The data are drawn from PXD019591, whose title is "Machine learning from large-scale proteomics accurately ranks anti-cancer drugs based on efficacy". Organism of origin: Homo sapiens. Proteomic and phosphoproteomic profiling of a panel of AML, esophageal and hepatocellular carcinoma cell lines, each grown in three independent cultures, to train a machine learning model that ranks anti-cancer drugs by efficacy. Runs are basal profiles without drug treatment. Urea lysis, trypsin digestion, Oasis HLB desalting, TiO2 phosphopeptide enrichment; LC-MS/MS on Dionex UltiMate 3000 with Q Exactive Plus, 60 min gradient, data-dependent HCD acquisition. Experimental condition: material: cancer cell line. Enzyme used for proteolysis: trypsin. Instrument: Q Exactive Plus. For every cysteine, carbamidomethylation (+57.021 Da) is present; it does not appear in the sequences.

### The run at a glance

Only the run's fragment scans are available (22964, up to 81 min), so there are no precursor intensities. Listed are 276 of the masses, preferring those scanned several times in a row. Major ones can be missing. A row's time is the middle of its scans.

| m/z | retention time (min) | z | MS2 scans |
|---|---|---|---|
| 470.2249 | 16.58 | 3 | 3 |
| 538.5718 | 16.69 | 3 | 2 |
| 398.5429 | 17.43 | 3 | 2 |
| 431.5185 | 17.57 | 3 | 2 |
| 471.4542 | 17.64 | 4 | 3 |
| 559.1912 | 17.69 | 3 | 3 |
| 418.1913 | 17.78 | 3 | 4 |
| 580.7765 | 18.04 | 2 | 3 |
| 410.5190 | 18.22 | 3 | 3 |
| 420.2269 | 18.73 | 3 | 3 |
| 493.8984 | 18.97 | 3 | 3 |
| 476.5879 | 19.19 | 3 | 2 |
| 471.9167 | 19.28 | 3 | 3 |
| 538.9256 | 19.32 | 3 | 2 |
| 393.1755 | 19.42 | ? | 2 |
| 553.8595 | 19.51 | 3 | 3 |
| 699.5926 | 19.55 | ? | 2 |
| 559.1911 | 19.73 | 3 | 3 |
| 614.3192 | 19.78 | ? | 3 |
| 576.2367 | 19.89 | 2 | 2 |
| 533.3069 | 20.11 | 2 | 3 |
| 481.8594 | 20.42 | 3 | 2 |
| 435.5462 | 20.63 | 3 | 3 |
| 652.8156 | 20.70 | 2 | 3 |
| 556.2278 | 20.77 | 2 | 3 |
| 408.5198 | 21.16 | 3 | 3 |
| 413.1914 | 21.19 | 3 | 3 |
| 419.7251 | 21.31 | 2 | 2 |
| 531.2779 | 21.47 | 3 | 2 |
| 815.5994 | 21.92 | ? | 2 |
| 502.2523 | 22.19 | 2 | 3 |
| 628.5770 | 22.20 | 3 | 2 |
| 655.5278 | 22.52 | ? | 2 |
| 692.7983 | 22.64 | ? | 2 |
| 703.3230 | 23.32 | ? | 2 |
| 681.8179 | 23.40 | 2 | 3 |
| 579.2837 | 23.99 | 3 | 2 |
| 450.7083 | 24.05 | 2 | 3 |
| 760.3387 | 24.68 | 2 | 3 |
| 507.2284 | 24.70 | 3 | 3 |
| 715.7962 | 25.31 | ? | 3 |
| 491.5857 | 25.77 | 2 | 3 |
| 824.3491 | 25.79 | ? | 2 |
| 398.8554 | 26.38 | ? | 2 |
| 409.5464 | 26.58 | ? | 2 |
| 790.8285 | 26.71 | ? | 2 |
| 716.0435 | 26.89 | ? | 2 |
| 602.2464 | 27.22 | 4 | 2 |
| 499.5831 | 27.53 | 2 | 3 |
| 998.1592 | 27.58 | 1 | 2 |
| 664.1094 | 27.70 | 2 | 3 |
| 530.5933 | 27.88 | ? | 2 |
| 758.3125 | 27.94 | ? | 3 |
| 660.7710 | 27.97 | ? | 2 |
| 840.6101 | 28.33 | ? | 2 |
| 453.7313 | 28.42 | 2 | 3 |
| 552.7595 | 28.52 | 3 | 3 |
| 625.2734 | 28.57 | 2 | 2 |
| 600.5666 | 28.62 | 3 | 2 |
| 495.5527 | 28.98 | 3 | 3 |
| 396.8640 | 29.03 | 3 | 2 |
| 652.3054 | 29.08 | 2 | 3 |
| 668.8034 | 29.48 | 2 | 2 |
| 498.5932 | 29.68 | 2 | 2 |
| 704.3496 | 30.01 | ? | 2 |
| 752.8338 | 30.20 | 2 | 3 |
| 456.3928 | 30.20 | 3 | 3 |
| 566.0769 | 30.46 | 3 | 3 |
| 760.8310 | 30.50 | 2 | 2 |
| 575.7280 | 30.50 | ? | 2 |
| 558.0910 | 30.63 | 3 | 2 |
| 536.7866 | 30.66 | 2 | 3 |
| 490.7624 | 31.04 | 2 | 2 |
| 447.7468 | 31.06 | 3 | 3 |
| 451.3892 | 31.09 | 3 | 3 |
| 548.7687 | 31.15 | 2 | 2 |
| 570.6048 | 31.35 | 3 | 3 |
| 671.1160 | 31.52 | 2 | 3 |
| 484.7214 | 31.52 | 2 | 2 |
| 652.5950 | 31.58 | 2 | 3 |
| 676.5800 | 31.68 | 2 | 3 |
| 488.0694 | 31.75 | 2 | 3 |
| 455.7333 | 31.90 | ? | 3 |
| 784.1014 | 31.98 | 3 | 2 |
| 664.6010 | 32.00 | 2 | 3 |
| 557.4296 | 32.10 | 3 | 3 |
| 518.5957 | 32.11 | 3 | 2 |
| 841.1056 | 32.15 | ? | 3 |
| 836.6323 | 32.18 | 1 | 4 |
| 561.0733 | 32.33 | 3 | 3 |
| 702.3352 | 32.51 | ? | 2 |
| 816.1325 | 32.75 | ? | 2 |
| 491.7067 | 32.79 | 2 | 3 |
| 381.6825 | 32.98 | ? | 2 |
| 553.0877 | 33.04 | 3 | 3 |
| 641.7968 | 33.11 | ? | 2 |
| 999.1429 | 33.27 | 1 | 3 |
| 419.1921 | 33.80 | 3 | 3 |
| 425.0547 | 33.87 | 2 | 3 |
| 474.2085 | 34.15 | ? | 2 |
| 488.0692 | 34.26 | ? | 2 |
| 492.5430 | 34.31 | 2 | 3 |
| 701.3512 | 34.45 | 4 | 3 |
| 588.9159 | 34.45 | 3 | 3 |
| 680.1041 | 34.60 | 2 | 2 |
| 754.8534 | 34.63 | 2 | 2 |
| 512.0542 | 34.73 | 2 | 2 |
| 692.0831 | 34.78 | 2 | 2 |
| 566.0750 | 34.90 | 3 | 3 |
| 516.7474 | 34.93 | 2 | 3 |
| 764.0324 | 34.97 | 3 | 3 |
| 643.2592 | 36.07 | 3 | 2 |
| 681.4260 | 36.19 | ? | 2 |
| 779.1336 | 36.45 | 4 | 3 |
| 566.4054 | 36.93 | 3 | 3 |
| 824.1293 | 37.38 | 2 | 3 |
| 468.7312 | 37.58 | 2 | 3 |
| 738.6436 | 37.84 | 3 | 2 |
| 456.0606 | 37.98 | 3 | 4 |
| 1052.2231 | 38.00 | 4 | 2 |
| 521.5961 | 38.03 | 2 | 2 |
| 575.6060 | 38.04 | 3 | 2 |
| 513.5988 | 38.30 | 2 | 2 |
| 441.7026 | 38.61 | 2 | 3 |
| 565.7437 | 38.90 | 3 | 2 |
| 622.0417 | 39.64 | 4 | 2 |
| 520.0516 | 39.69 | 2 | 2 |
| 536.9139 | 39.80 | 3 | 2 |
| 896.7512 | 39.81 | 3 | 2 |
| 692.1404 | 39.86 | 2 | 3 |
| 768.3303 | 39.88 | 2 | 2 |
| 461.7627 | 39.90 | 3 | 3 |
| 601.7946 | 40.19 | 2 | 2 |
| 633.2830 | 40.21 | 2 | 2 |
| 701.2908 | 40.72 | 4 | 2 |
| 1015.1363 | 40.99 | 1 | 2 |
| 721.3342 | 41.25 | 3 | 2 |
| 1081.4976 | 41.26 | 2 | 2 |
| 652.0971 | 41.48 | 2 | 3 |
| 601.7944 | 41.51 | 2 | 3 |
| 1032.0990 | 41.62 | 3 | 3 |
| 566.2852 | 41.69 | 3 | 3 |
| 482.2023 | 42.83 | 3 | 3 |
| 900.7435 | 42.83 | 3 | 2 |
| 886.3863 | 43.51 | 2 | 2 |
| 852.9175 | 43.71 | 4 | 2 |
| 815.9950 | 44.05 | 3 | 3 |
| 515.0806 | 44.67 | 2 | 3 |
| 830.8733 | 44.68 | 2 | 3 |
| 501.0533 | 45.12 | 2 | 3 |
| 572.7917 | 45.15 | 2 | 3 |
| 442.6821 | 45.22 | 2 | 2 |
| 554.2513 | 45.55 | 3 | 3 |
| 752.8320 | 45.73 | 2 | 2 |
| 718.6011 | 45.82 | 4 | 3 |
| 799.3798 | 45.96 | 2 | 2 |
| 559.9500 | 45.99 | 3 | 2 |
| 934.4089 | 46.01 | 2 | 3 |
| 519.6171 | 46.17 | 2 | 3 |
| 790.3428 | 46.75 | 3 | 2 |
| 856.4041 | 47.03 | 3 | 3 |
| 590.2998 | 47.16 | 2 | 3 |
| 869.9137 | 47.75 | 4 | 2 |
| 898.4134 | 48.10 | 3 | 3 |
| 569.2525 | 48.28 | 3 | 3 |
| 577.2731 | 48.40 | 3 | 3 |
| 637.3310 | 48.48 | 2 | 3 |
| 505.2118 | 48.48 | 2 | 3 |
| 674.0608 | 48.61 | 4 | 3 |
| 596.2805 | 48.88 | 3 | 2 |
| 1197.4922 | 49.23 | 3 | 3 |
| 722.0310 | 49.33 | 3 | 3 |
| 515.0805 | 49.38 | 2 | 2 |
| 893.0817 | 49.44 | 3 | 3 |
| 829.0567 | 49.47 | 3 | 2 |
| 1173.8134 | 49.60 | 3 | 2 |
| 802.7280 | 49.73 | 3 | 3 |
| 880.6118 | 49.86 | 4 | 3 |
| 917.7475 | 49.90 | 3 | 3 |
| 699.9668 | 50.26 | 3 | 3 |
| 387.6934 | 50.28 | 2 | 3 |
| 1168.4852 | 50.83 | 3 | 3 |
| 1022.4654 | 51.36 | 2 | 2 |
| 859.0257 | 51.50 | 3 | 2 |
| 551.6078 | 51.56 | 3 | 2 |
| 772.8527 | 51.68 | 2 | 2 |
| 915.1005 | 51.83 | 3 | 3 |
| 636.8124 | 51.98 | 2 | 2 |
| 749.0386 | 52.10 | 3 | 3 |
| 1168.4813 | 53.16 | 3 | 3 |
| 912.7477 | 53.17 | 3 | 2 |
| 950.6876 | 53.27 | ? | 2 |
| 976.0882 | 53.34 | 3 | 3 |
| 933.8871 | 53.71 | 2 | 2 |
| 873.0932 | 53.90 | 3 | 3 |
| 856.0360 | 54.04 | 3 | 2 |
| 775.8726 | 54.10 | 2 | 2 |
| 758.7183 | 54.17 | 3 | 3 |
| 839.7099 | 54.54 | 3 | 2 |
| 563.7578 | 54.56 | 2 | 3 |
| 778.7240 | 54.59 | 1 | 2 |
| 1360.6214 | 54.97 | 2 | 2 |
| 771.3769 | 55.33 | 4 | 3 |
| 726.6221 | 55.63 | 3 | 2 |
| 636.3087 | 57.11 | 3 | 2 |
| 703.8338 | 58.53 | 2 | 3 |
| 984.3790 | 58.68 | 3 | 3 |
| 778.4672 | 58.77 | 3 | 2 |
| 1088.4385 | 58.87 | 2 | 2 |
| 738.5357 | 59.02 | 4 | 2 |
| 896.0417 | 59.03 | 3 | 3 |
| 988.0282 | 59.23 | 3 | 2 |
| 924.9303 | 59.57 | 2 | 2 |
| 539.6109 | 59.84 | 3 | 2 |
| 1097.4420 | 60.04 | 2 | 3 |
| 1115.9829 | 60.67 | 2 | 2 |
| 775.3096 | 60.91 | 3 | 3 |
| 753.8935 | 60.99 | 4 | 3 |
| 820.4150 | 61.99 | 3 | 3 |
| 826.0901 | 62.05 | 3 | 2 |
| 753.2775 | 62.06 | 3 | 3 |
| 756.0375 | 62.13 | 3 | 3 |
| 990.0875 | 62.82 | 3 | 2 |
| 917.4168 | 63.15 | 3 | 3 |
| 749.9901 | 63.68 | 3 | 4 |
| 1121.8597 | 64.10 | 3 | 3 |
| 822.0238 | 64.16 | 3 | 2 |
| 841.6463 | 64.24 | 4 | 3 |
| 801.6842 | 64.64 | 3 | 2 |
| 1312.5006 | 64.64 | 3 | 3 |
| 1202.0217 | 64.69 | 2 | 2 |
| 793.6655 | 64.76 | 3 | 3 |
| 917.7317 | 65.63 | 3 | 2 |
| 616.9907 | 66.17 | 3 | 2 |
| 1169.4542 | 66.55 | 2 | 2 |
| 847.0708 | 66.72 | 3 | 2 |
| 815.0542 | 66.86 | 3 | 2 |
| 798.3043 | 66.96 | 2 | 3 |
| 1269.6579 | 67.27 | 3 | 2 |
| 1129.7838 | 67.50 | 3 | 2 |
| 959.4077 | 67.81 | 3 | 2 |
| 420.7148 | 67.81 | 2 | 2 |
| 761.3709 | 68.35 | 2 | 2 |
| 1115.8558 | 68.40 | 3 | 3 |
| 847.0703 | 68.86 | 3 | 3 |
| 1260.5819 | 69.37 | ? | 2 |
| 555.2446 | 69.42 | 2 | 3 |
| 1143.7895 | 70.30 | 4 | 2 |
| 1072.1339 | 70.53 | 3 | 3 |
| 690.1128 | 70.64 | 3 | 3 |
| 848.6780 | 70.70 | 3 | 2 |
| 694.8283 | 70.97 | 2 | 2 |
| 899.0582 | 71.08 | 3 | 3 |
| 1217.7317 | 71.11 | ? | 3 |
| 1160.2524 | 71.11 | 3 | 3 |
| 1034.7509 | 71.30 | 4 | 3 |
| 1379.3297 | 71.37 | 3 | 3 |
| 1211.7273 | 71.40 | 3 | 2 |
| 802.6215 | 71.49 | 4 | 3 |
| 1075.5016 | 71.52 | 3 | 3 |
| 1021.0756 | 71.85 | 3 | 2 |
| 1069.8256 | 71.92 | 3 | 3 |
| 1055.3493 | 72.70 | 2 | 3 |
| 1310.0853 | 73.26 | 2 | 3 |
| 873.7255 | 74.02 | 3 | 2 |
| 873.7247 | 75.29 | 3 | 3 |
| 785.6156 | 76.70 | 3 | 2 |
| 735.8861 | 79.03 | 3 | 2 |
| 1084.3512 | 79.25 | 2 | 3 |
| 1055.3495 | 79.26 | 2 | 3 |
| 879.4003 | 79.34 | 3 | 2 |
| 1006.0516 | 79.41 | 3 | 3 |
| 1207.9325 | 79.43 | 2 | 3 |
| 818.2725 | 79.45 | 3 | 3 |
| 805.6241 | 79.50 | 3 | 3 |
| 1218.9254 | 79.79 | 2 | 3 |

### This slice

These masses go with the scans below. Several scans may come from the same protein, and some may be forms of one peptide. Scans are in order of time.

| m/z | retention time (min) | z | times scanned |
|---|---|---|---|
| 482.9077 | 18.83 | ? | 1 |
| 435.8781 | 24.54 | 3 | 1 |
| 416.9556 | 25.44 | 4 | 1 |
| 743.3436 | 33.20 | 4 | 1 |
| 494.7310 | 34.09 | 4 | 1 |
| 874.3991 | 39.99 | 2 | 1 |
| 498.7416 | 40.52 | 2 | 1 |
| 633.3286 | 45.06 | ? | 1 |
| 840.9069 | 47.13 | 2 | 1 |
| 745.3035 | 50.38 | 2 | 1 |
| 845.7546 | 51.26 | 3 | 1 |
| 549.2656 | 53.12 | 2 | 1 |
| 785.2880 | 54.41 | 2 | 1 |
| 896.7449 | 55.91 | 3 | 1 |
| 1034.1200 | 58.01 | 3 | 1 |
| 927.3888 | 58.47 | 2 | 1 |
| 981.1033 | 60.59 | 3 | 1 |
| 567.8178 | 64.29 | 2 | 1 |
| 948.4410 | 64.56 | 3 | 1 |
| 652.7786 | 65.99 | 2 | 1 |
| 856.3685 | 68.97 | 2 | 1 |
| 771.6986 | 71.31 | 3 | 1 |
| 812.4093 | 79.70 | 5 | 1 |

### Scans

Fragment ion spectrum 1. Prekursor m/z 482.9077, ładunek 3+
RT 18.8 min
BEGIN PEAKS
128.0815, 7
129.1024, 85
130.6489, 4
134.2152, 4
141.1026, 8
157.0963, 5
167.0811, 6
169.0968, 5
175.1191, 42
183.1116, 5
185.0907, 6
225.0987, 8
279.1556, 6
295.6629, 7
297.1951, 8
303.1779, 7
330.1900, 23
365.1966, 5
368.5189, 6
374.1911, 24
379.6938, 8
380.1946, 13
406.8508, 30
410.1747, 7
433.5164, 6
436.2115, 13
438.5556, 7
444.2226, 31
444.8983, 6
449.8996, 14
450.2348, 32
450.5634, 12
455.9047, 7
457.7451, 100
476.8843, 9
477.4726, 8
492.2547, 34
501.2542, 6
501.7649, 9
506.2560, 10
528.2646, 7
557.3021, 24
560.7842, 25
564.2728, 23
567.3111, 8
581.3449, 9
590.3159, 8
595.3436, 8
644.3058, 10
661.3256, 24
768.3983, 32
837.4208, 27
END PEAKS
Match: KSPAKS[Phospho]PNPSTPR
Reliability: 0.90
Not ruled out: KS[Phospho]PAKSPNPSTPR (0.05)
Too few site-determining ions to place the modification firmly.
Peak identities, assuming the first: 175.12: y1 | 557.30: y5 | 279.16: y5 2+ | 768.40: y7 | 157.10: b3 2+ | 837.42: y8-H3PO4 | 567.31: y11-H3PO4 2+ | 581.34: b6-H3PO4

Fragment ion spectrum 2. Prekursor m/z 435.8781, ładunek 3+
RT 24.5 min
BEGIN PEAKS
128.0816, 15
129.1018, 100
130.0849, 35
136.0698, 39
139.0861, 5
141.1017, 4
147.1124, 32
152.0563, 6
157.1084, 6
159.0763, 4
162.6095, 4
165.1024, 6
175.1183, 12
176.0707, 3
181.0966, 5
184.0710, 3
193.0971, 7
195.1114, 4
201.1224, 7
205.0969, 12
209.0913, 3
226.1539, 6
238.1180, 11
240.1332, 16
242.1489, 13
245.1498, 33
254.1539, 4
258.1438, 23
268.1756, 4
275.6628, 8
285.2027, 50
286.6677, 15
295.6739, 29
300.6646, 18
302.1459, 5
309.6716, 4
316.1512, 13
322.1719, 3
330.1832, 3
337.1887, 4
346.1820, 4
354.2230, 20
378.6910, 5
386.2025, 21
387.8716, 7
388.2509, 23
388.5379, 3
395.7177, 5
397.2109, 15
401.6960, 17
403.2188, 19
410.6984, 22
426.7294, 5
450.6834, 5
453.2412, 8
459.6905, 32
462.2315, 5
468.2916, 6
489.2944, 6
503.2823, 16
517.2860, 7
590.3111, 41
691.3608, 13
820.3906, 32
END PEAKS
Match: RKS[Phospho]YTSDLQK
Reliability: 0.99
Peak identities: 147.11: y1 | 388.25: y3 | 503.28: y4 | 590.31: y5 | 691.36: y6 | 346.18: y6 2+ | 285.20: b2 | 459.69: b7 2+ | 129.10: y1-H2O | 130.08: y1-NH3 | 258.14: y2-NH3 | 462.23: y8-H3PO4 2+ | 268.18: b2-NH3 | 354.22: b3-H3PO4 | 517.29: b4-H3PO4 | 309.67: b5-H3PO4 2+ | 820.39: b7-H3PO4 | 410.70: b7-H3PO4 2+ | 450.68: b7-H2O 2+ | 403.22: precursor-H3PO4 3+ | 242.15: int(LQ) | 316.15: int(SDL)

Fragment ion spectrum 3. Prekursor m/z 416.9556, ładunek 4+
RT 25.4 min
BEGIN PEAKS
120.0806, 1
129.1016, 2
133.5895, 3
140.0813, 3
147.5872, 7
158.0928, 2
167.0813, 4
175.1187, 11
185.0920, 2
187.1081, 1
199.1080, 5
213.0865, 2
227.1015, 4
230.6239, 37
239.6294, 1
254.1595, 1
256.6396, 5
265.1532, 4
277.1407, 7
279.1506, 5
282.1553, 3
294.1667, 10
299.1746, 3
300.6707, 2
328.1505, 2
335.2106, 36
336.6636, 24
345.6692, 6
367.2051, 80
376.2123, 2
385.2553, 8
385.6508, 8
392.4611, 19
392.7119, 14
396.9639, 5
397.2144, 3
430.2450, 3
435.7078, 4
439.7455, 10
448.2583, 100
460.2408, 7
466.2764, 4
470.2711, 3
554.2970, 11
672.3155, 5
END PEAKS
Match: HRPS[Phospho]PDPEQRPLR
Reliability: 0.99
Peak identities: 175.12: y1 | 385.26: y3 | 335.21: y5 2+ | 448.26: y7 2+ | 299.17: y7 3+ | 554.30: y9 2+ | 294.17: b2 | 147.59: b2 2+ | 385.65: b6 2+ | 158.09: y1-NH3 | 439.75: y7-NH3 2+ | 277.14: b2-NH3 | 187.11: b3-H2O 2+ | 460.24: b4-H3PO4 | 230.62: b4-H3PO4 2+ | 279.15: b5-H3PO4 2+ | 672.32: b6-H3PO4 | 336.66: b6-H3PO4 2+ | 392.46: precursor-H3PO4 4+ | 185.09: int(PD-CO) | 199.11: int(PE-CO) | 213.09: int(PD) | 227.10: int(PE) | 254.16: int(RP) | 392.71: precursor-H3PO4 4+ isotope

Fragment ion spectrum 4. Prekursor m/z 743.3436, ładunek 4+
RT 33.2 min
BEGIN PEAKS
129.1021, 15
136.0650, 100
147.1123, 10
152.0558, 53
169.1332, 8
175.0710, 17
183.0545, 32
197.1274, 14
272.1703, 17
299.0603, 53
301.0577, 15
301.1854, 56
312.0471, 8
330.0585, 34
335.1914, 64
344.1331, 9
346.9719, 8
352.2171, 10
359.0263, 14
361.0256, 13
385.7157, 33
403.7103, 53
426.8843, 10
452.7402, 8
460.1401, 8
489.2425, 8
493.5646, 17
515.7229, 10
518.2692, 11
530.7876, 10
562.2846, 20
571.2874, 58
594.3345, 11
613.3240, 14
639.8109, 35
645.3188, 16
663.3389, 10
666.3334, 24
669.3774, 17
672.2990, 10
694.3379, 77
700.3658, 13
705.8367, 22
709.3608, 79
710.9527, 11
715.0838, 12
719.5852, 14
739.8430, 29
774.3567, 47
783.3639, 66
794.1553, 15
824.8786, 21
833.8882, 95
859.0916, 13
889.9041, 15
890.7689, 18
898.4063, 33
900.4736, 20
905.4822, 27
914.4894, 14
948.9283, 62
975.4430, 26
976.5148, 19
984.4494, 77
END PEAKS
Match: DSPGRPVPVATETSS[Phospho]MHGANETPSGRPR
Reliability: 0.75
Not ruled out: DSPGRPVPVATETS[Phospho]SMHGANETPSGRPR (0.15)
Too few site-determining ions to place the modification firmly.
Peak identities, assuming the first: 272.17: y2 | 669.38: y6 | 335.19: y6 2+ | 385.72: y7 2+ | 571.29: y11 2+ | 639.81: y12 2+ | 426.88: y12 3+ | 709.36: b7 | 403.71: b8 2+ | 905.48: b9 | 976.51: b10 | 562.28: y11-H2O 2+ | 739.84: y14-H3PO4 2+ | 783.36: y15-H3PO4 2+ | 833.89: y16-H3PO4 2+ | 898.41: y17-H3PO4 2+ | 948.93: y18-H3PO4 2+ | 984.45: y19-H3PO4 2+ | 175.07: a2 | 169.13: int(PV-CO) | 197.13: int(PV)

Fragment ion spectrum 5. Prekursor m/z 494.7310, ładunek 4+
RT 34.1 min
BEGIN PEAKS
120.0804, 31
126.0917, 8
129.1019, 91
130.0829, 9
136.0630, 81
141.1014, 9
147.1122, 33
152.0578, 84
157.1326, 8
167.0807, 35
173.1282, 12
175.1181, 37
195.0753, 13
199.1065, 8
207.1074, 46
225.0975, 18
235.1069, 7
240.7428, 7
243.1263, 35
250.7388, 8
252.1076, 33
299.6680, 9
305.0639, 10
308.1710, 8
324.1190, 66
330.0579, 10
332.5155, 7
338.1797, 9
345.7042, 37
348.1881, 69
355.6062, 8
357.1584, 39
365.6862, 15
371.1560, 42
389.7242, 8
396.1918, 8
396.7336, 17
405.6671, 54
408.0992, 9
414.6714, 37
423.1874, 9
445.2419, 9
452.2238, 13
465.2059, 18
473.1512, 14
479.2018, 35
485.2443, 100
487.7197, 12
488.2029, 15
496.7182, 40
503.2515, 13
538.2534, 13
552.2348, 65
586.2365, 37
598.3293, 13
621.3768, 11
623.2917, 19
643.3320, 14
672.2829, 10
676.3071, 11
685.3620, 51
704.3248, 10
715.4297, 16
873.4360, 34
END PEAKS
Match: HS[Phospho]VSIHSFQSTSLHNSK
Reliability: 0.70
Not ruled out: HSVS[Phospho]IHSFQSTSLHNSK (0.25)
Too few site-determining ions to place the modification firmly.
Peak identities, assuming the first: 147.11: y1 | 348.19: y3 | 485.24: y4 | 243.13: y4 2+ | 598.33: y5 | 299.67: y5 2+ | 685.36: y6 | 873.44: y8 | 305.06: b2 | 371.16: b6 2+ | 414.67: b7 2+ | 488.20: b8 2+ | 552.23: b9 2+ | 129.10: y1-H2O | 473.15: b4-H2O | 586.24: b5-H2O | 643.33: b6-H3PO4 | 365.69: b7-H3PO4 2+ | 405.67: b7-H2O 2+ | 479.20: b8-H2O 2+ | 503.25: b9-H3PO4 2+ | 225.10: int(HS) | 235.11: int(SF) | 252.11: int(HN) | 338.18: int(SIH) | 452.22: int(SLHN) | 120.08: immonium F

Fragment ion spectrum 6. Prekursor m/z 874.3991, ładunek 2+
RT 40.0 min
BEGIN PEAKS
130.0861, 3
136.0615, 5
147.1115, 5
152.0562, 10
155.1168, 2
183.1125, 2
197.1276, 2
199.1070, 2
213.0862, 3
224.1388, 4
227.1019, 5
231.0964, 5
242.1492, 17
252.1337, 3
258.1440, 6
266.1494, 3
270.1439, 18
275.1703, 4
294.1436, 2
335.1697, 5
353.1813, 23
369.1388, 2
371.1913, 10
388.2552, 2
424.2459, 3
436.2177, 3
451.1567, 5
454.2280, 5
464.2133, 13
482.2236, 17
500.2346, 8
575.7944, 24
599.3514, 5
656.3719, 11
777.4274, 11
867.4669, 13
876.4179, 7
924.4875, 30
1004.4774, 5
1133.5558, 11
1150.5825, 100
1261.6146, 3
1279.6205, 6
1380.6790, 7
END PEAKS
Match: SS[Phospho]ITEPEGPNGPNIQK
Reliability: 0.60
Not ruled out: S[Phospho]SITEPEGPNGPNIQK (0.40)
Too few site-determining ions to place the modification firmly.
Peak identities, assuming the first: 147.11: y1 | 275.17: y2 | 388.26: y3 | 599.35: y5 | 656.37: y6 | 867.47: y8 | 924.49: y9 | 1150.58: y11 | 575.79: y11 2+ | 1279.62: y12 | 1380.68: y13 | 130.09: y1-NH3 | 258.14: y2-NH3 | 1133.56: y11-NH3 | 1261.61: y12-H2O | 270.14: b3-H3PO4 | 371.19: b4-H3PO4 | 451.16: b4-H2O | 500.23: b5-H3PO4 | 199.11: int(EP-CO) | 213.09: int(TE-H2O) | 227.10: int(EP) | 231.10: int(TE) | 242.15: int(IQ)

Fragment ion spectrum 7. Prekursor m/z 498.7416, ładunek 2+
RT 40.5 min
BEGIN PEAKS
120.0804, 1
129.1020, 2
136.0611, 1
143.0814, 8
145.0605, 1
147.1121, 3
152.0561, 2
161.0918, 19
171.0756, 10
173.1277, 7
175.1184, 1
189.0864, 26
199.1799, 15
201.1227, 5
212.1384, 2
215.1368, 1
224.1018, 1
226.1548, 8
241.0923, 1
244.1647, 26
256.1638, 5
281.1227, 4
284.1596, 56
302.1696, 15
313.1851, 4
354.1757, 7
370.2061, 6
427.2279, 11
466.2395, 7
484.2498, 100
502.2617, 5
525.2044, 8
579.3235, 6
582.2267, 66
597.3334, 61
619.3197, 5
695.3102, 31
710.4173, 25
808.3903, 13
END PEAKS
Match: TSLLGGGS[Phospho]PK
Reliability: 0.99
Peak identities: 147.11: y1 | 244.16: y2 | 525.20: y5 | 582.23: y6 | 695.31: y7 | 808.39: y8 | 189.09: b2 | 302.17: b3 | 129.10: y1-H2O | 226.15: y2-H2O | 313.19: y3-H3PO4 | 370.21: y4-H3PO4 | 427.23: y5-H3PO4 | 484.25: y6-H3PO4 | 597.33: y7-H3PO4 | 710.42: y8-H3PO4 | 171.08: b2-H2O | 284.16: b3-H2O | 161.09: a2 | 173.13: int(SL-CO) | 201.12: int(SL)

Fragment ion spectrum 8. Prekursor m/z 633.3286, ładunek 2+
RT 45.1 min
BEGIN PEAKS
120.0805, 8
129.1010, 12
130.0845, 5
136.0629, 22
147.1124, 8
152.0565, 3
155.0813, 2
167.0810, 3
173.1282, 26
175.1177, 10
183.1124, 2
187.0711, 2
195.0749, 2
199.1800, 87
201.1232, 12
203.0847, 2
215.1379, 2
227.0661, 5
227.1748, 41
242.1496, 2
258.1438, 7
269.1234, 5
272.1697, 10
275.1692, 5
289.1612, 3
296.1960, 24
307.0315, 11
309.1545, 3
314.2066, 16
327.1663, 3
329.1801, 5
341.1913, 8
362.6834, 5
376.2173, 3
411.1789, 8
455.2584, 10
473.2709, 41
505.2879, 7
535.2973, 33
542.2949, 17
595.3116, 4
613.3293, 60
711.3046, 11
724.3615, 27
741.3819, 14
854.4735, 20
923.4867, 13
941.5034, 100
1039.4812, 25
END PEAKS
Match: ILSLQAS[Phospho]PTQK
Reliability: 0.99
Peak identities: 147.11: y1 | 275.17: y2 | 376.22: y3 | 473.27: y4 | 711.30: y6 | 1039.48: y9 | 227.17: b2 | 314.21: b3 | 129.10: y1-H2O | 130.08: y1-NH3 | 258.14: y2-NH3 | 455.26: y4-H2O | 542.29: y5-H3PO4 | 613.33: y6-H3PO4 | 741.38: y7-H3PO4 | 411.18: y7-H2O 2+ | 854.47: y8-H3PO4 | 941.50: y9-H3PO4 | 296.20: b3-H2O | 199.18: a2 | 173.13: int(LS-CO) | 183.11: int(LS-H2O) | 201.12: int(LS) | 242.15: int(LQ) | 309.15: int(PTQ-H2O) | 327.17: int(PTQ) | 329.18: int(SLQ)

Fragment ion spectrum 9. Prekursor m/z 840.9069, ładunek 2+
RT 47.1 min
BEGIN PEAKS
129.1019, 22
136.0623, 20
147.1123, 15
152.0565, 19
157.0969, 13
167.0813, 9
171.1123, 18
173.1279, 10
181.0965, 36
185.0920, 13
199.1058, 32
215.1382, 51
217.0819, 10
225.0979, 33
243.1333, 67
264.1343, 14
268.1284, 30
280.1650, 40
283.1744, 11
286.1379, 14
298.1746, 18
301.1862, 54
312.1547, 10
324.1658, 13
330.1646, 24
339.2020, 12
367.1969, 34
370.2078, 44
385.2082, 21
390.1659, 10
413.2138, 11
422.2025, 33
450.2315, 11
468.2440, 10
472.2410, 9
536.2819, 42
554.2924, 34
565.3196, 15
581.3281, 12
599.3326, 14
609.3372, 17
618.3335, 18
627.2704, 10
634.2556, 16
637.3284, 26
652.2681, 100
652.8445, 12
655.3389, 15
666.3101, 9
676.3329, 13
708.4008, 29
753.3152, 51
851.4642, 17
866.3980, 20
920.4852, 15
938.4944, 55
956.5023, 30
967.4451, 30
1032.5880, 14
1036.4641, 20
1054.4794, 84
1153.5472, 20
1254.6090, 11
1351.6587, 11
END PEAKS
Match: LESPTVSTLTPSS[Phospho]PGK
Reliability: 0.98
Peak identities: 147.11: y1 | 301.19: y3 | 652.27: y6 | 753.32: y7 | 866.40: y8 | 967.45: y9 | 1054.48: y10 | 1153.55: y11 | 1351.66: y13 | 676.33: y13 2+ | 243.13: b2 | 330.16: b3 | 129.10: y1-H2O | 283.17: y3-H2O | 370.21: y4-H3PO4 | 554.29: y6-H3PO4 | 634.26: y6-H2O | 655.34: y7-H3PO4 | 956.50: y10-H3PO4 | 1036.46: y10-H2O | 312.15: b3-H2O | 215.14: a2 | 157.10: int(SP-CO) | 167.08: int(SP-H2O) | 171.11: int(PT-CO) | 181.10: int(PT-H2O) | 185.09: int(SP) | 199.11: int(PT) | 217.08: int(ES) | 268.13: int(SPT-H2O) | 280.17: int(PTV-H2O) | 286.14: int(SPT) | 298.17: int(PTV) | 385.21: int(SPTV)

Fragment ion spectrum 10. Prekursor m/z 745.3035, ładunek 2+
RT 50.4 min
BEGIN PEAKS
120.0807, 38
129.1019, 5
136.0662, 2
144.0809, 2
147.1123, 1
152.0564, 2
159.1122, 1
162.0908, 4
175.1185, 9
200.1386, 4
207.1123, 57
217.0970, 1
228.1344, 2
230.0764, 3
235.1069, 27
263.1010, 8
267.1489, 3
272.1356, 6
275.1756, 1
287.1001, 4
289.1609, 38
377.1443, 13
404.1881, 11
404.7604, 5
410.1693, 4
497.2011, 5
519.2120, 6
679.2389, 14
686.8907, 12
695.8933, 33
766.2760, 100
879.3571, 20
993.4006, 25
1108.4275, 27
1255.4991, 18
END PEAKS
Match: SFFDNISCDDNR
Reliability: 0.99
Peak identities: 175.12: y1 | 289.16: y2 | 404.19: y3 | 519.21: y4 | 679.24: y5 | 766.28: y6 | 879.36: y7 | 993.40: y8 | 1108.43: y9 | 1255.50: y10 | 235.11: b2 | 497.20: b4 | 272.14: y2-NH3 | 217.10: b2-H2O | 207.11: a2 | 200.14: int(NI-CO) | 228.13: int(NI) | 230.08: int(DN) | 263.10: int(FD) | 377.14: int(FDN) | 410.17: int(FFD) | 120.08: immonium F

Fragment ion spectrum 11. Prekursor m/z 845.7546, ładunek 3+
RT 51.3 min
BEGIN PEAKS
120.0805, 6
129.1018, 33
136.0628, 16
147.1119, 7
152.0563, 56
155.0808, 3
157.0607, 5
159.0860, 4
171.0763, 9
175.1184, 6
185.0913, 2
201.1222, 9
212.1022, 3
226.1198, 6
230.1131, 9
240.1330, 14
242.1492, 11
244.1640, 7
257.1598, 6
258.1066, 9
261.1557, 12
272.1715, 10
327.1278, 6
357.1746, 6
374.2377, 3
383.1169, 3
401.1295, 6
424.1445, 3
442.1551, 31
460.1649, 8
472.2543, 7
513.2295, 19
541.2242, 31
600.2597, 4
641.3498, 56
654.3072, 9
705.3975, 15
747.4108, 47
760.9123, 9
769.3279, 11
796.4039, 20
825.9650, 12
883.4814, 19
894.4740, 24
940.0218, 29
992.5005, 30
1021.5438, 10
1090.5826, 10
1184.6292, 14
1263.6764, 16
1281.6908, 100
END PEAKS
Match: S[Phospho]STSDVLDIQKPPLSHQTFLNK
Reliability: 0.55
Not ruled out: SS[Phospho]TSDVLDIQKPPLSHQTFLNK (0.40)
Too few site-determining ions to place the modification firmly.
Peak identities, assuming the first: 147.11: y1 | 261.16: y2 | 374.24: y3 | 1184.63: y10 | 1281.69: y11 | 641.35: y11 2+ | 705.40: y12 2+ | 825.97: y14 2+ | 883.48: y15 2+ | 940.02: y16 2+ | 1090.58: y19 2+ | 129.10: y1-H2O | 1263.68: y11-H2O | 760.91: y13-NH3 2+ | 157.06: b2-H3PO4 | 258.11: b3-H3PO4 | 460.16: b5-H3PO4 | 201.12: int(LS) | 212.10: int(QT-H2O) | 230.11: int(QT) | 242.15: int(IQ) | 257.16: int(QK) | 357.17: int(DIQ) | 120.08: immonium F

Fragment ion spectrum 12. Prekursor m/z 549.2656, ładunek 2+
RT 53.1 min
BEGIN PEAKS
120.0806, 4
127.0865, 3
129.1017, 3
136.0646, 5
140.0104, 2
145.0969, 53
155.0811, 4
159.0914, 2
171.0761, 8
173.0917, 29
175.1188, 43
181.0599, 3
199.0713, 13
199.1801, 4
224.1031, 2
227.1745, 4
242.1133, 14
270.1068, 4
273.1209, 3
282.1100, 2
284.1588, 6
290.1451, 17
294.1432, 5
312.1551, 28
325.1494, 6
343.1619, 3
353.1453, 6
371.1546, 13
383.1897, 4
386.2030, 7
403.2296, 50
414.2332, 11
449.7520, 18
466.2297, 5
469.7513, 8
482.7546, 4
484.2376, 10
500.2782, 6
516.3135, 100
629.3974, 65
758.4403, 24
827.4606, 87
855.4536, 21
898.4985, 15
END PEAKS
Match: TAS[Phospho]ELLLDR
Reliability: 0.99
Peak identities: 175.12: y1 | 290.15: y2 | 403.23: y3 | 516.31: y4 | 629.40: y5 | 758.44: y6 | 173.09: b2 | 273.12: y2-NH3 | 386.20: y3-NH3 | 827.46: y7-H3PO4 | 414.23: y7-H3PO4 2+ | 898.50: y8-H3PO4 | 449.75: y8-H3PO4 2+ | 155.08: b2-H2O | 242.11: b3-H3PO4 | 371.15: b4-H3PO4 | 484.24: b5-H3PO4 | 145.10: a2 | 500.28: precursor-H3PO4 2+ | 199.18: int(LL-CO) | 227.17: int(LL)

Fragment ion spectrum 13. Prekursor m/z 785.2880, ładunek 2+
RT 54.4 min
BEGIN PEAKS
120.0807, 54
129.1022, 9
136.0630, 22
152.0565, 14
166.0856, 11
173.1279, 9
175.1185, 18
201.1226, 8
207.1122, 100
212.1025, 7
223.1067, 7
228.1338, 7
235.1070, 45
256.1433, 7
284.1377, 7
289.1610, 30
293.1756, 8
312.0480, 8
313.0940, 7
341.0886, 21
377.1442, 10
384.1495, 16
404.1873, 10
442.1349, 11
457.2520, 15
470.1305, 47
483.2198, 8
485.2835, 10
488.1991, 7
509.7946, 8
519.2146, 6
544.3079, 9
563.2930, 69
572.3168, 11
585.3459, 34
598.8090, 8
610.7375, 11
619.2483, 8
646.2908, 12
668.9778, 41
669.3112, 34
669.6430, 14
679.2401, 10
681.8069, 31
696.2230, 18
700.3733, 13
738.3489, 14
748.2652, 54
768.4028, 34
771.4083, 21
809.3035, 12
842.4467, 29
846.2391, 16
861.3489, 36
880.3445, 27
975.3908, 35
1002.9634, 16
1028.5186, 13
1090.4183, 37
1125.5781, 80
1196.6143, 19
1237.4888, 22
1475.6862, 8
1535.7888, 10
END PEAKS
Against scan 10, this peptide measures about 79.97 Da heavier. Recurring here: scan 10's b2, y1, y2, y3, y4 and y5. Shifted by that mass: that scan's y6 to 846.24.
Match: SFFDNIS[Phospho]CDDNR
Reliability: 0.99
Peak identities: 175.12: y1 | 289.16: y2 | 404.19: y3 | 519.21: y4 | 679.24: y5 | 846.24: y6 | 235.11: b2 | 748.27: y6-H3PO4 | 861.35: y7-H3PO4 | 975.39: y8-H3PO4 | 488.20: y8-H3PO4 2+ | 1090.42: y9-H3PO4 | 1237.49: y10-H3PO4 | 619.25: y10-H3PO4 2+ | 207.11: a2 | 377.14: int(FDN) | 120.08: immonium F

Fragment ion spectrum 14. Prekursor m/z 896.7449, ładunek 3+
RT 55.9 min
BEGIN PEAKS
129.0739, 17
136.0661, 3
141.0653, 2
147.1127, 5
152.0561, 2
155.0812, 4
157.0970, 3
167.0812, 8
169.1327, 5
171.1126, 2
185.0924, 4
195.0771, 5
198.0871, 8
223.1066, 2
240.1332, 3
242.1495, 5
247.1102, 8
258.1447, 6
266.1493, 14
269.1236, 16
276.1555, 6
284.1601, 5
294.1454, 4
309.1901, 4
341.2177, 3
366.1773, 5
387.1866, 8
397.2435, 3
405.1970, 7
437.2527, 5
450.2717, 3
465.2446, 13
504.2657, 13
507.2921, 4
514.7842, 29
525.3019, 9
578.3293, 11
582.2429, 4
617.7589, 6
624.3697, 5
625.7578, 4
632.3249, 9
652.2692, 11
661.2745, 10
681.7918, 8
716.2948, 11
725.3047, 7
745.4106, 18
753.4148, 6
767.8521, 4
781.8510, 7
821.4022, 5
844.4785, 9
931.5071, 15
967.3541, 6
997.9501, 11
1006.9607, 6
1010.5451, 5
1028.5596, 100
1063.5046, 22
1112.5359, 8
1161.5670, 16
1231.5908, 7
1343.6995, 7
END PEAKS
Match: GAAS[Phospho]PVLQEDHCDSLPSVLQVEEK
Reliability: 0.99
Peak identities: 147.11: y1 | 276.16: y2 | 405.20: y3 | 504.27: y4 | 632.32: y5 | 745.41: y6 | 844.48: y7 | 931.51: y8 | 1028.56: y9 | 514.78: y9 2+ | 1343.70: y12 | 1006.96: y17 2+ | 1063.50: y18 2+ | 1161.57: y20 2+ | 258.14: y2-H2O | 387.19: y3-H2O | 1010.55: y9-H2O | 997.95: y17-H2O 2+ | 1231.59: y22-H3PO4 2+ | 269.12: b4-H3PO4 | 366.18: b5-H3PO4 | 465.24: b6-H3PO4 | 578.33: b7-H3PO4 | 681.79: b13-H3PO4 2+ | 725.30: b14-H3PO4 2+ | 781.85: b15-H3PO4 2+ | 157.10: int(PS-CO) | 167.08: int(PS-H2O) | 185.09: int(PS) | 242.15: int(LQ) | 266.15: int(PSV-H2O) | 284.16: int(PSV) | 341.22: int(VLQ) | 397.24: int(LPSV) | 525.30: int(PSVLQ) | 624.37: int(PSVLQV)

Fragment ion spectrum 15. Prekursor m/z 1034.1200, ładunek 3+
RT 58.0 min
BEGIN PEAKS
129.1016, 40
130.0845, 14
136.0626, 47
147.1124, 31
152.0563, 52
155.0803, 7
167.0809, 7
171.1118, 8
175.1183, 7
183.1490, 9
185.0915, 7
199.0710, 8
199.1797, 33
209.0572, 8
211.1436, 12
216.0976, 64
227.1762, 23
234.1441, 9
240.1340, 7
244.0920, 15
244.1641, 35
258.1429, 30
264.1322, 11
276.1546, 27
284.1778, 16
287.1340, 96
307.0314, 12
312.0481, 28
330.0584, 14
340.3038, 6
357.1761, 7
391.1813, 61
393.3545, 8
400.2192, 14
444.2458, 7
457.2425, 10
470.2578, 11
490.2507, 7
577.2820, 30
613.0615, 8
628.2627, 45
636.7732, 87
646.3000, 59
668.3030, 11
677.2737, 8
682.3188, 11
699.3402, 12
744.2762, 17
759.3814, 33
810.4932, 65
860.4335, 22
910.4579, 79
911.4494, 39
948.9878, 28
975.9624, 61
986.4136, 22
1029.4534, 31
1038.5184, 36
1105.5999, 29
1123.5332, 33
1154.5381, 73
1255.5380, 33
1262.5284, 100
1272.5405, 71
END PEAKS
Match: SQALGNQNSENEILLEGDDDTLSS[Phospho]VDEK
Reliability: 0.55
Not ruled out: SQALGNQNSENEILLEGDDDTLS[Phospho]SVDEK (0.45)
Too few site-determining ions to place the modification firmly.
Peak identities, assuming the first: 147.11: y1 | 276.15: y2 | 391.18: y3 | 490.25: y4 | 744.28: y6 | 216.10: b2 | 287.13: b3 | 400.22: b4 | 457.24: b5 | 699.34: b7 | 1029.45: b10 | 1272.54: b12 | 129.10: y1-H2O | 130.08: y1-NH3 | 258.14: y2-H2O | 646.30: y6-H3PO4 | 759.38: y7-H3PO4 | 860.43: y8-H3PO4 | 1262.53: y12-H3PO4 | 199.07: b2-NH3 | 682.32: b7-NH3 | 171.11: int(LG) | 199.18: int(IL-CO) | 227.18: int(IL) | 244.09: int(EN) | 357.18: int(NEI) | 470.26: int(NEIL)

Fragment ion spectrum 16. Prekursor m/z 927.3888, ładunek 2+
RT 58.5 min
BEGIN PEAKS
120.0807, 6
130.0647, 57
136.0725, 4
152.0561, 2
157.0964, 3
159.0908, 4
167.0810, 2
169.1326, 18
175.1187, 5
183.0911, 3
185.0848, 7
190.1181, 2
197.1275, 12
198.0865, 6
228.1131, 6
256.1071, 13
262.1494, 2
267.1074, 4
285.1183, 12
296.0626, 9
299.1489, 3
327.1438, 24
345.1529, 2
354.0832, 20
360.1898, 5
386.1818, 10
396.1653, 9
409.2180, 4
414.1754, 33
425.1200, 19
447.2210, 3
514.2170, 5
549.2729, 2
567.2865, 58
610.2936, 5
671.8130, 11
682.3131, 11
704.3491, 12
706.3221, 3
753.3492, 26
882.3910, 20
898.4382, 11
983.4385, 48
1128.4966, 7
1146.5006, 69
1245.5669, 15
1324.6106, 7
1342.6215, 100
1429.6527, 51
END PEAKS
Match: S[Phospho]WASPVYTEADGTFSR
Reliability: 0.99
Peak identities: 175.12: y1 | 262.15: y2 | 409.22: y3 | 567.29: y5 | 682.31: y6 | 753.35: y7 | 882.39: y8 | 983.44: y9 | 1146.50: y10 | 1245.57: y11 | 1342.62: y12 | 671.81: y12 2+ | 1429.65: y13 | 354.08: b2 | 425.12: b3 | 549.27: y5-H2O | 1128.50: y10-H2O | 1324.61: y12-H2O | 706.32: y13-H2O 2+ | 256.11: b2-H3PO4 | 327.14: b3-H3PO4 | 414.18: b4-H3PO4 | 610.29: b6-H3PO4 | 169.13: int(PV-CO) | 197.13: int(PV) | 345.15: int(WAS) | 360.19: int(PVY) | 447.22: int(SPVY) | 120.08: immonium F | 159.09: immonium W

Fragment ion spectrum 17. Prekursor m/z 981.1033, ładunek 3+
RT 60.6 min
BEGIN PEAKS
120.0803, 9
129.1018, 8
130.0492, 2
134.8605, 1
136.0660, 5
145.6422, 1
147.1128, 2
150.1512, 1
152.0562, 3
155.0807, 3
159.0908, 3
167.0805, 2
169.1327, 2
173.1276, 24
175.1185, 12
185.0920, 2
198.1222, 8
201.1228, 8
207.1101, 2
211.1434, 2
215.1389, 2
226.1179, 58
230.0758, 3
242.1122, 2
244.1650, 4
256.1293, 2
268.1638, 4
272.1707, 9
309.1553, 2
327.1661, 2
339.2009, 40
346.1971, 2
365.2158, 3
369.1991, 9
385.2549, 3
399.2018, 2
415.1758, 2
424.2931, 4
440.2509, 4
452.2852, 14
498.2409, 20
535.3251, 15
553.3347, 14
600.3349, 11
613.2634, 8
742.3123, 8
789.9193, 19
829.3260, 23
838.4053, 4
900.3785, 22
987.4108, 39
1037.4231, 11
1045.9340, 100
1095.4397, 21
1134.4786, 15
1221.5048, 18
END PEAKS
Match: TVPQLLTPGLMGES[Phospho]SESFSASEDEGHR
Reliability: 0.50
Not ruled out: TVPQLLTPGLMGESS[Phospho]ESFSASEDEGHR (0.35); something else (0.15)
Too few site-determining ions to place the modification firmly.
Peak identities, assuming the first: 175.12: y1 | 369.20: y3 | 498.24: y4 | 613.26: y5 | 742.31: y6 | 415.18: y7 2+ | 900.38: y8 | 987.41: y9 | 1134.48: y10 | 1221.50: y11 | 201.12: b2 | 1045.93: y20-H3PO4 2+ | 173.13: a2 | 155.08: int(PG) | 198.12: int(PQ-CO) | 215.14: int(LT) | 226.12: int(PQ) | 256.13: int(TPG) | 268.16: int(PGL) | 339.20: int(PQL) | 399.20: int(PGLM) | 452.29: int(PQLL) | 553.33: int(PQLLT) | 120.08: immonium F

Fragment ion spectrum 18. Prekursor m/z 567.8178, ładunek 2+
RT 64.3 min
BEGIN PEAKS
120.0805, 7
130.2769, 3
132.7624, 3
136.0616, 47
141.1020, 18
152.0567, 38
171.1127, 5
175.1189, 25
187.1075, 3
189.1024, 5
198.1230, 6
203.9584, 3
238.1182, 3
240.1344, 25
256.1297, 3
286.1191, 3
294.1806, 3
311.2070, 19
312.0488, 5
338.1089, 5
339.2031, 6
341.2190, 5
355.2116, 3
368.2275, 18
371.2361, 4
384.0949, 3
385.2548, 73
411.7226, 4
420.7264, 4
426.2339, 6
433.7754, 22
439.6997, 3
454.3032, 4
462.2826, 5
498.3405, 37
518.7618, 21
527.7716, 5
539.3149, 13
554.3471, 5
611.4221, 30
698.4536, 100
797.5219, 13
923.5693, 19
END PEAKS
Match: LGS[Phospho]VSLIPLR
Reliability: 0.99
Peak identities: 175.12: y1 | 385.25: y3 | 498.34: y4 | 611.42: y5 | 698.45: y6 | 797.52: y7 | 171.11: b2 | 338.11: b3 | 368.23: y3-NH3 | 341.22: y6-NH3 2+ | 433.78: y8-H3PO4 2+ | 923.57: y9-H3PO4 | 462.28: y9-H3PO4 2+ | 240.13: b3-H3PO4 | 339.20: b4-H3PO4 | 426.23: b5-H3PO4 | 539.31: b6-H3PO4 | 187.11: int(VS)

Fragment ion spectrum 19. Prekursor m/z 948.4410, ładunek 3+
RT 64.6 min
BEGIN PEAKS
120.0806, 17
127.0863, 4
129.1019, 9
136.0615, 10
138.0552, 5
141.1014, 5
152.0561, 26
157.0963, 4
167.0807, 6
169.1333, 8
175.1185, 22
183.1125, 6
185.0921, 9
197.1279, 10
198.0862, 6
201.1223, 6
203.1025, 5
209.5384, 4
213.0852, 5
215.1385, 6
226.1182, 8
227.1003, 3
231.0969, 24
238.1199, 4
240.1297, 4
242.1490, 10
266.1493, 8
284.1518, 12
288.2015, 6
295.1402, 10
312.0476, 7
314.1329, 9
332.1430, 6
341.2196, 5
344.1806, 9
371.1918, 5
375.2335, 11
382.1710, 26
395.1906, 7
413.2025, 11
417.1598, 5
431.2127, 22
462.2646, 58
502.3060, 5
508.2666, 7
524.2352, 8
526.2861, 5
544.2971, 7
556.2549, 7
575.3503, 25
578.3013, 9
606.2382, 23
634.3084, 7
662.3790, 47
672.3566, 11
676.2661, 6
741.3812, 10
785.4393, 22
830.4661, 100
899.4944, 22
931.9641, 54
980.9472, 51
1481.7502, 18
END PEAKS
Match: VTTEIQLPSQS[Phospho]PVEEQS[Phospho]PASLSSLR
Reliability: 0.80
Not ruled out: VTTEIQLPS[Phospho]QSPVEEQS[Phospho]PASLSSLR (0.15)
Too few site-determining ions to place the modification firmly.
Peak identities, assuming the first: 175.12: y1 | 288.20: y2 | 375.23: y3 | 462.26: y4 | 575.35: y5 | 662.38: y6 | 830.47: y8 | 201.12: b2 | 431.21: b4 | 544.30: b5 | 672.36: b6 | 785.44: b7 | 899.49: y9-H3PO4 | 1481.75: y14-H3PO4 | 741.38: y14-H3PO4 2+ | 980.95: y18-H3PO4 2+ | 183.11: b2-H2O | 413.20: b4-H2O | 526.29: b5-H2O | 157.10: int(PS-CO) | 167.08: int(PS-H2O) | 169.13: int(PV-CO) | 185.09: int(PS) | 197.13: int(PV) | 203.10: int(TT) | 213.09: int(TE-H2O) | 231.10: int(TE) | 242.15: int(IQ) | 314.13: int(TTE-H2O) | 332.14: int(TTE) | 344.18: int(TEI) | 371.19: int(EIQ) | 676.27: int(PSQS[Phospho]PV)

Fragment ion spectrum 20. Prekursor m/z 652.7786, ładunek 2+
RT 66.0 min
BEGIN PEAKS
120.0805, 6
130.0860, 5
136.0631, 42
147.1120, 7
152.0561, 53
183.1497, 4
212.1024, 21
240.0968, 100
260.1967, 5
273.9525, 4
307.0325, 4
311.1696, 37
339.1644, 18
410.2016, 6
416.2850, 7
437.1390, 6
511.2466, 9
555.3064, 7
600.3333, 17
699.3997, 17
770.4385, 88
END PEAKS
Match: [Acetyl]-AS[Phospho]GVAVS[Phospho]DGVIK
Reliability: 0.99
Peak identities: 147.11: y1 | 260.20: y2 | 416.29: y4 | 437.14: b4 | 130.09: y1-NH3 | 600.33: y6-H3PO4 | 699.40: y7-H3PO4 | 770.44: y8-H3PO4 | 240.10: b3-H3PO4 | 339.16: b4-H3PO4 | 410.20: b5-H3PO4

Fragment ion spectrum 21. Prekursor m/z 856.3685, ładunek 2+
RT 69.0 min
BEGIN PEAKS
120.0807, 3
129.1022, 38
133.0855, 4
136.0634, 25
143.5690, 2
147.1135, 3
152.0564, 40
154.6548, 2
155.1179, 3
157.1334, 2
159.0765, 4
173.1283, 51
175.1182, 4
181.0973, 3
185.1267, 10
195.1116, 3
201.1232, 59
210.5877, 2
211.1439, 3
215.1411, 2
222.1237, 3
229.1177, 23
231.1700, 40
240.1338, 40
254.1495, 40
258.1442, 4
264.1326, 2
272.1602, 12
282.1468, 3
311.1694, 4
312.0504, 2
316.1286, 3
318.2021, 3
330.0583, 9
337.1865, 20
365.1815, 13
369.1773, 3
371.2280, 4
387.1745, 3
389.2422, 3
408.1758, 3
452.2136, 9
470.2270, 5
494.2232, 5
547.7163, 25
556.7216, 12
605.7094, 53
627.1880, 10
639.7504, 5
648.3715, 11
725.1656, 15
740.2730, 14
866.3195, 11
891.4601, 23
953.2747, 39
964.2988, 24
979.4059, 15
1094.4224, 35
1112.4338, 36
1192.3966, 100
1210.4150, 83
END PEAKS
Match: EKPDS[Phospho]DDDLDIASLV
Reliability: 0.90
Peak identities: 231.17: y2 | 318.20: y3 | 389.24: y4 | 258.14: b2 | 470.23: b4 | 1210.42: b10 | 605.71: b10 2+ | 371.23: y4-H2O | 240.13: b2-H2O | 337.19: b3-H2O | 452.21: b4-H2O | 964.30: b8-H2O | 1112.43: b10-H3PO4 | 1192.40: b10-H2O | 556.72: b10-H3PO4 2+ | 157.13: int(IA-CO) | 159.08: int(AS) | 173.13: int(SL-CO) | 185.13: int(IA) | 201.12: int(SL) | 229.12: int(DL) | 254.15: int(IAS-H2O) | 272.16: int(IAS) | 725.17: int(PDS[Phospho]DDD)

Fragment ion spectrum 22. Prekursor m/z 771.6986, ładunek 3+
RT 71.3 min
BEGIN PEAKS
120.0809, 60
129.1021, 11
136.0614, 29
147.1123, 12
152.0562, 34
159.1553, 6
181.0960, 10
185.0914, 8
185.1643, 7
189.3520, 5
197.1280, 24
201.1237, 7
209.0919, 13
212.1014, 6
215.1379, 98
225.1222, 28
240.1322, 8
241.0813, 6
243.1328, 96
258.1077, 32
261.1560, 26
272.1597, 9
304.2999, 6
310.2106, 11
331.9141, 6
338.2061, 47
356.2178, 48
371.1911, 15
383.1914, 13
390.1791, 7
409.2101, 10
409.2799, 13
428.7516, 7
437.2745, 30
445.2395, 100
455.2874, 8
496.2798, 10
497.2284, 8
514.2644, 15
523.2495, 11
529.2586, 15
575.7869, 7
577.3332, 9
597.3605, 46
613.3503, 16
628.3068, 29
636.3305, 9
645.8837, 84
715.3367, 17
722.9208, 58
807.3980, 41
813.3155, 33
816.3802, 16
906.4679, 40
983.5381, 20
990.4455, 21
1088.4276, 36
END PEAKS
Match: ELLVSALQELESSTSNS[Phospho]PSNK
Reliability: 0.98
Peak identities: 147.11: y1 | 261.16: y2 | 445.24: y4 | 813.32: y7 | 1088.43: y10 | 243.13: b2 | 356.22: b3 | 455.29: b4 | 613.35: b6 | 983.54: b9 | 129.10: y1-H2O | 514.26: y5-H3PO4 | 628.31: y6-H3PO4 | 715.34: y7-H3PO4 | 816.38: y8-H3PO4 | 990.45: y10-H3PO4 | 225.12: b2-H2O | 338.21: b3-H2O | 437.27: b4-H2O | 215.14: a2 | 185.09: int(PS) | 258.11: int(QE) | 272.16: int(SAL) | 371.19: int(LQE)

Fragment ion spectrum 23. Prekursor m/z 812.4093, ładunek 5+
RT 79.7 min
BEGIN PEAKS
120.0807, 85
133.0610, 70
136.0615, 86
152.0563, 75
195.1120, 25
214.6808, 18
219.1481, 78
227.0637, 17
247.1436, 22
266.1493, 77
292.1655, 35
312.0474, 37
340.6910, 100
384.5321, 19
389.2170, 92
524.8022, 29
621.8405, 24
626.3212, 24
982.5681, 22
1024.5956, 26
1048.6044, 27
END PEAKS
Match: unassigned

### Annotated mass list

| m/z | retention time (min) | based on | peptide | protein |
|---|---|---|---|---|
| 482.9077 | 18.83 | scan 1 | KSPAKS[Phospho]PNPSTPR (site uncertain) | RSL1D1 |
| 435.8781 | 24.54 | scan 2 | RKS[Phospho]YTSDLQK | LMO7 |
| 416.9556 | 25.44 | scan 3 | HRPS[Phospho]PDPEQRPLR | ETV6 |
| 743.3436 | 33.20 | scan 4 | DSPGRPVPVATETSS[Phospho]MHGANETPSGRPR (site uncertain) | TACC3 |
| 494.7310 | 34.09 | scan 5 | HS[Phospho]VSIHSFQSTSLHNSK (site uncertain) | PALD1 |
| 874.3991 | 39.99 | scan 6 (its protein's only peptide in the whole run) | SS[Phospho]ITEPEGPNGPNIQK (site uncertain) | TP53BP2 (rests on one peptide) |
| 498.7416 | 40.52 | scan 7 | TSLLGGGS[Phospho]PK | NIPBL |
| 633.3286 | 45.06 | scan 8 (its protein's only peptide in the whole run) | ILSLQAS[Phospho]PTQK | TAF4B (rests on one peptide) |
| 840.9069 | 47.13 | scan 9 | LESPTVSTLTPSS[Phospho]PGK | PYCR2 |
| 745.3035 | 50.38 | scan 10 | SFFDNISCDDNR | LSM14A |
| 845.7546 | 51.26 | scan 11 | S[Phospho]STSDVLDIQKPPLSHQTFLNK (site uncertain) | PTPN13 |
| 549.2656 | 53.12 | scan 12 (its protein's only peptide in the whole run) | TAS[Phospho]ELLLDR | PIEZO1 (rests on one peptide) |
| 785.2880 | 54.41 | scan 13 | SFFDNIS[Phospho]CDDNR | LSM14A |
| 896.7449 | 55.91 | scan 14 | GAAS[Phospho]PVLQEDHCDSLPSVLQVEEK | JMY |
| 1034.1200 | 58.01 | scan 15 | SQALGNQNSENEILLEGDDDTLSS[Phospho]VDEK (site uncertain) | LRBA |
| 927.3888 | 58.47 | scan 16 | S[Phospho]WASPVYTEADGTFSR | a variant or close relative of LMO7 |
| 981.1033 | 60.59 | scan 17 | TVPQLLTPGLMGES[Phospho]SESFSASEDEGHR (site uncertain) | PHACTR2 |
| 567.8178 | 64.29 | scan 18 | LGS[Phospho]VSLIPLR | ARAP1 |
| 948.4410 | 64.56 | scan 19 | VTTEIQLPSQS[Phospho]PVEEQS[Phospho]PASLSSLR (site uncertain) | LMO7 |
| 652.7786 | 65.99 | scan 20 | [Acetyl]-AS[Phospho]GVAVS[Phospho]DGVIK | CFL1 |
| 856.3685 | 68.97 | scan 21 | EKPDS[Phospho]DDDLDIASLV | LUZP1 |
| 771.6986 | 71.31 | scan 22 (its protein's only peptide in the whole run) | ELLVSALQELESSTSNS[Phospho]PSNK | COG1 (rests on one peptide) |
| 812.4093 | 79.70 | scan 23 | unassigned | - |

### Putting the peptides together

- Scans 2, 16 and 19: 3 peptides of LIM domain only protein 7 (LMO7, Q8WWI1) or of its close relatives.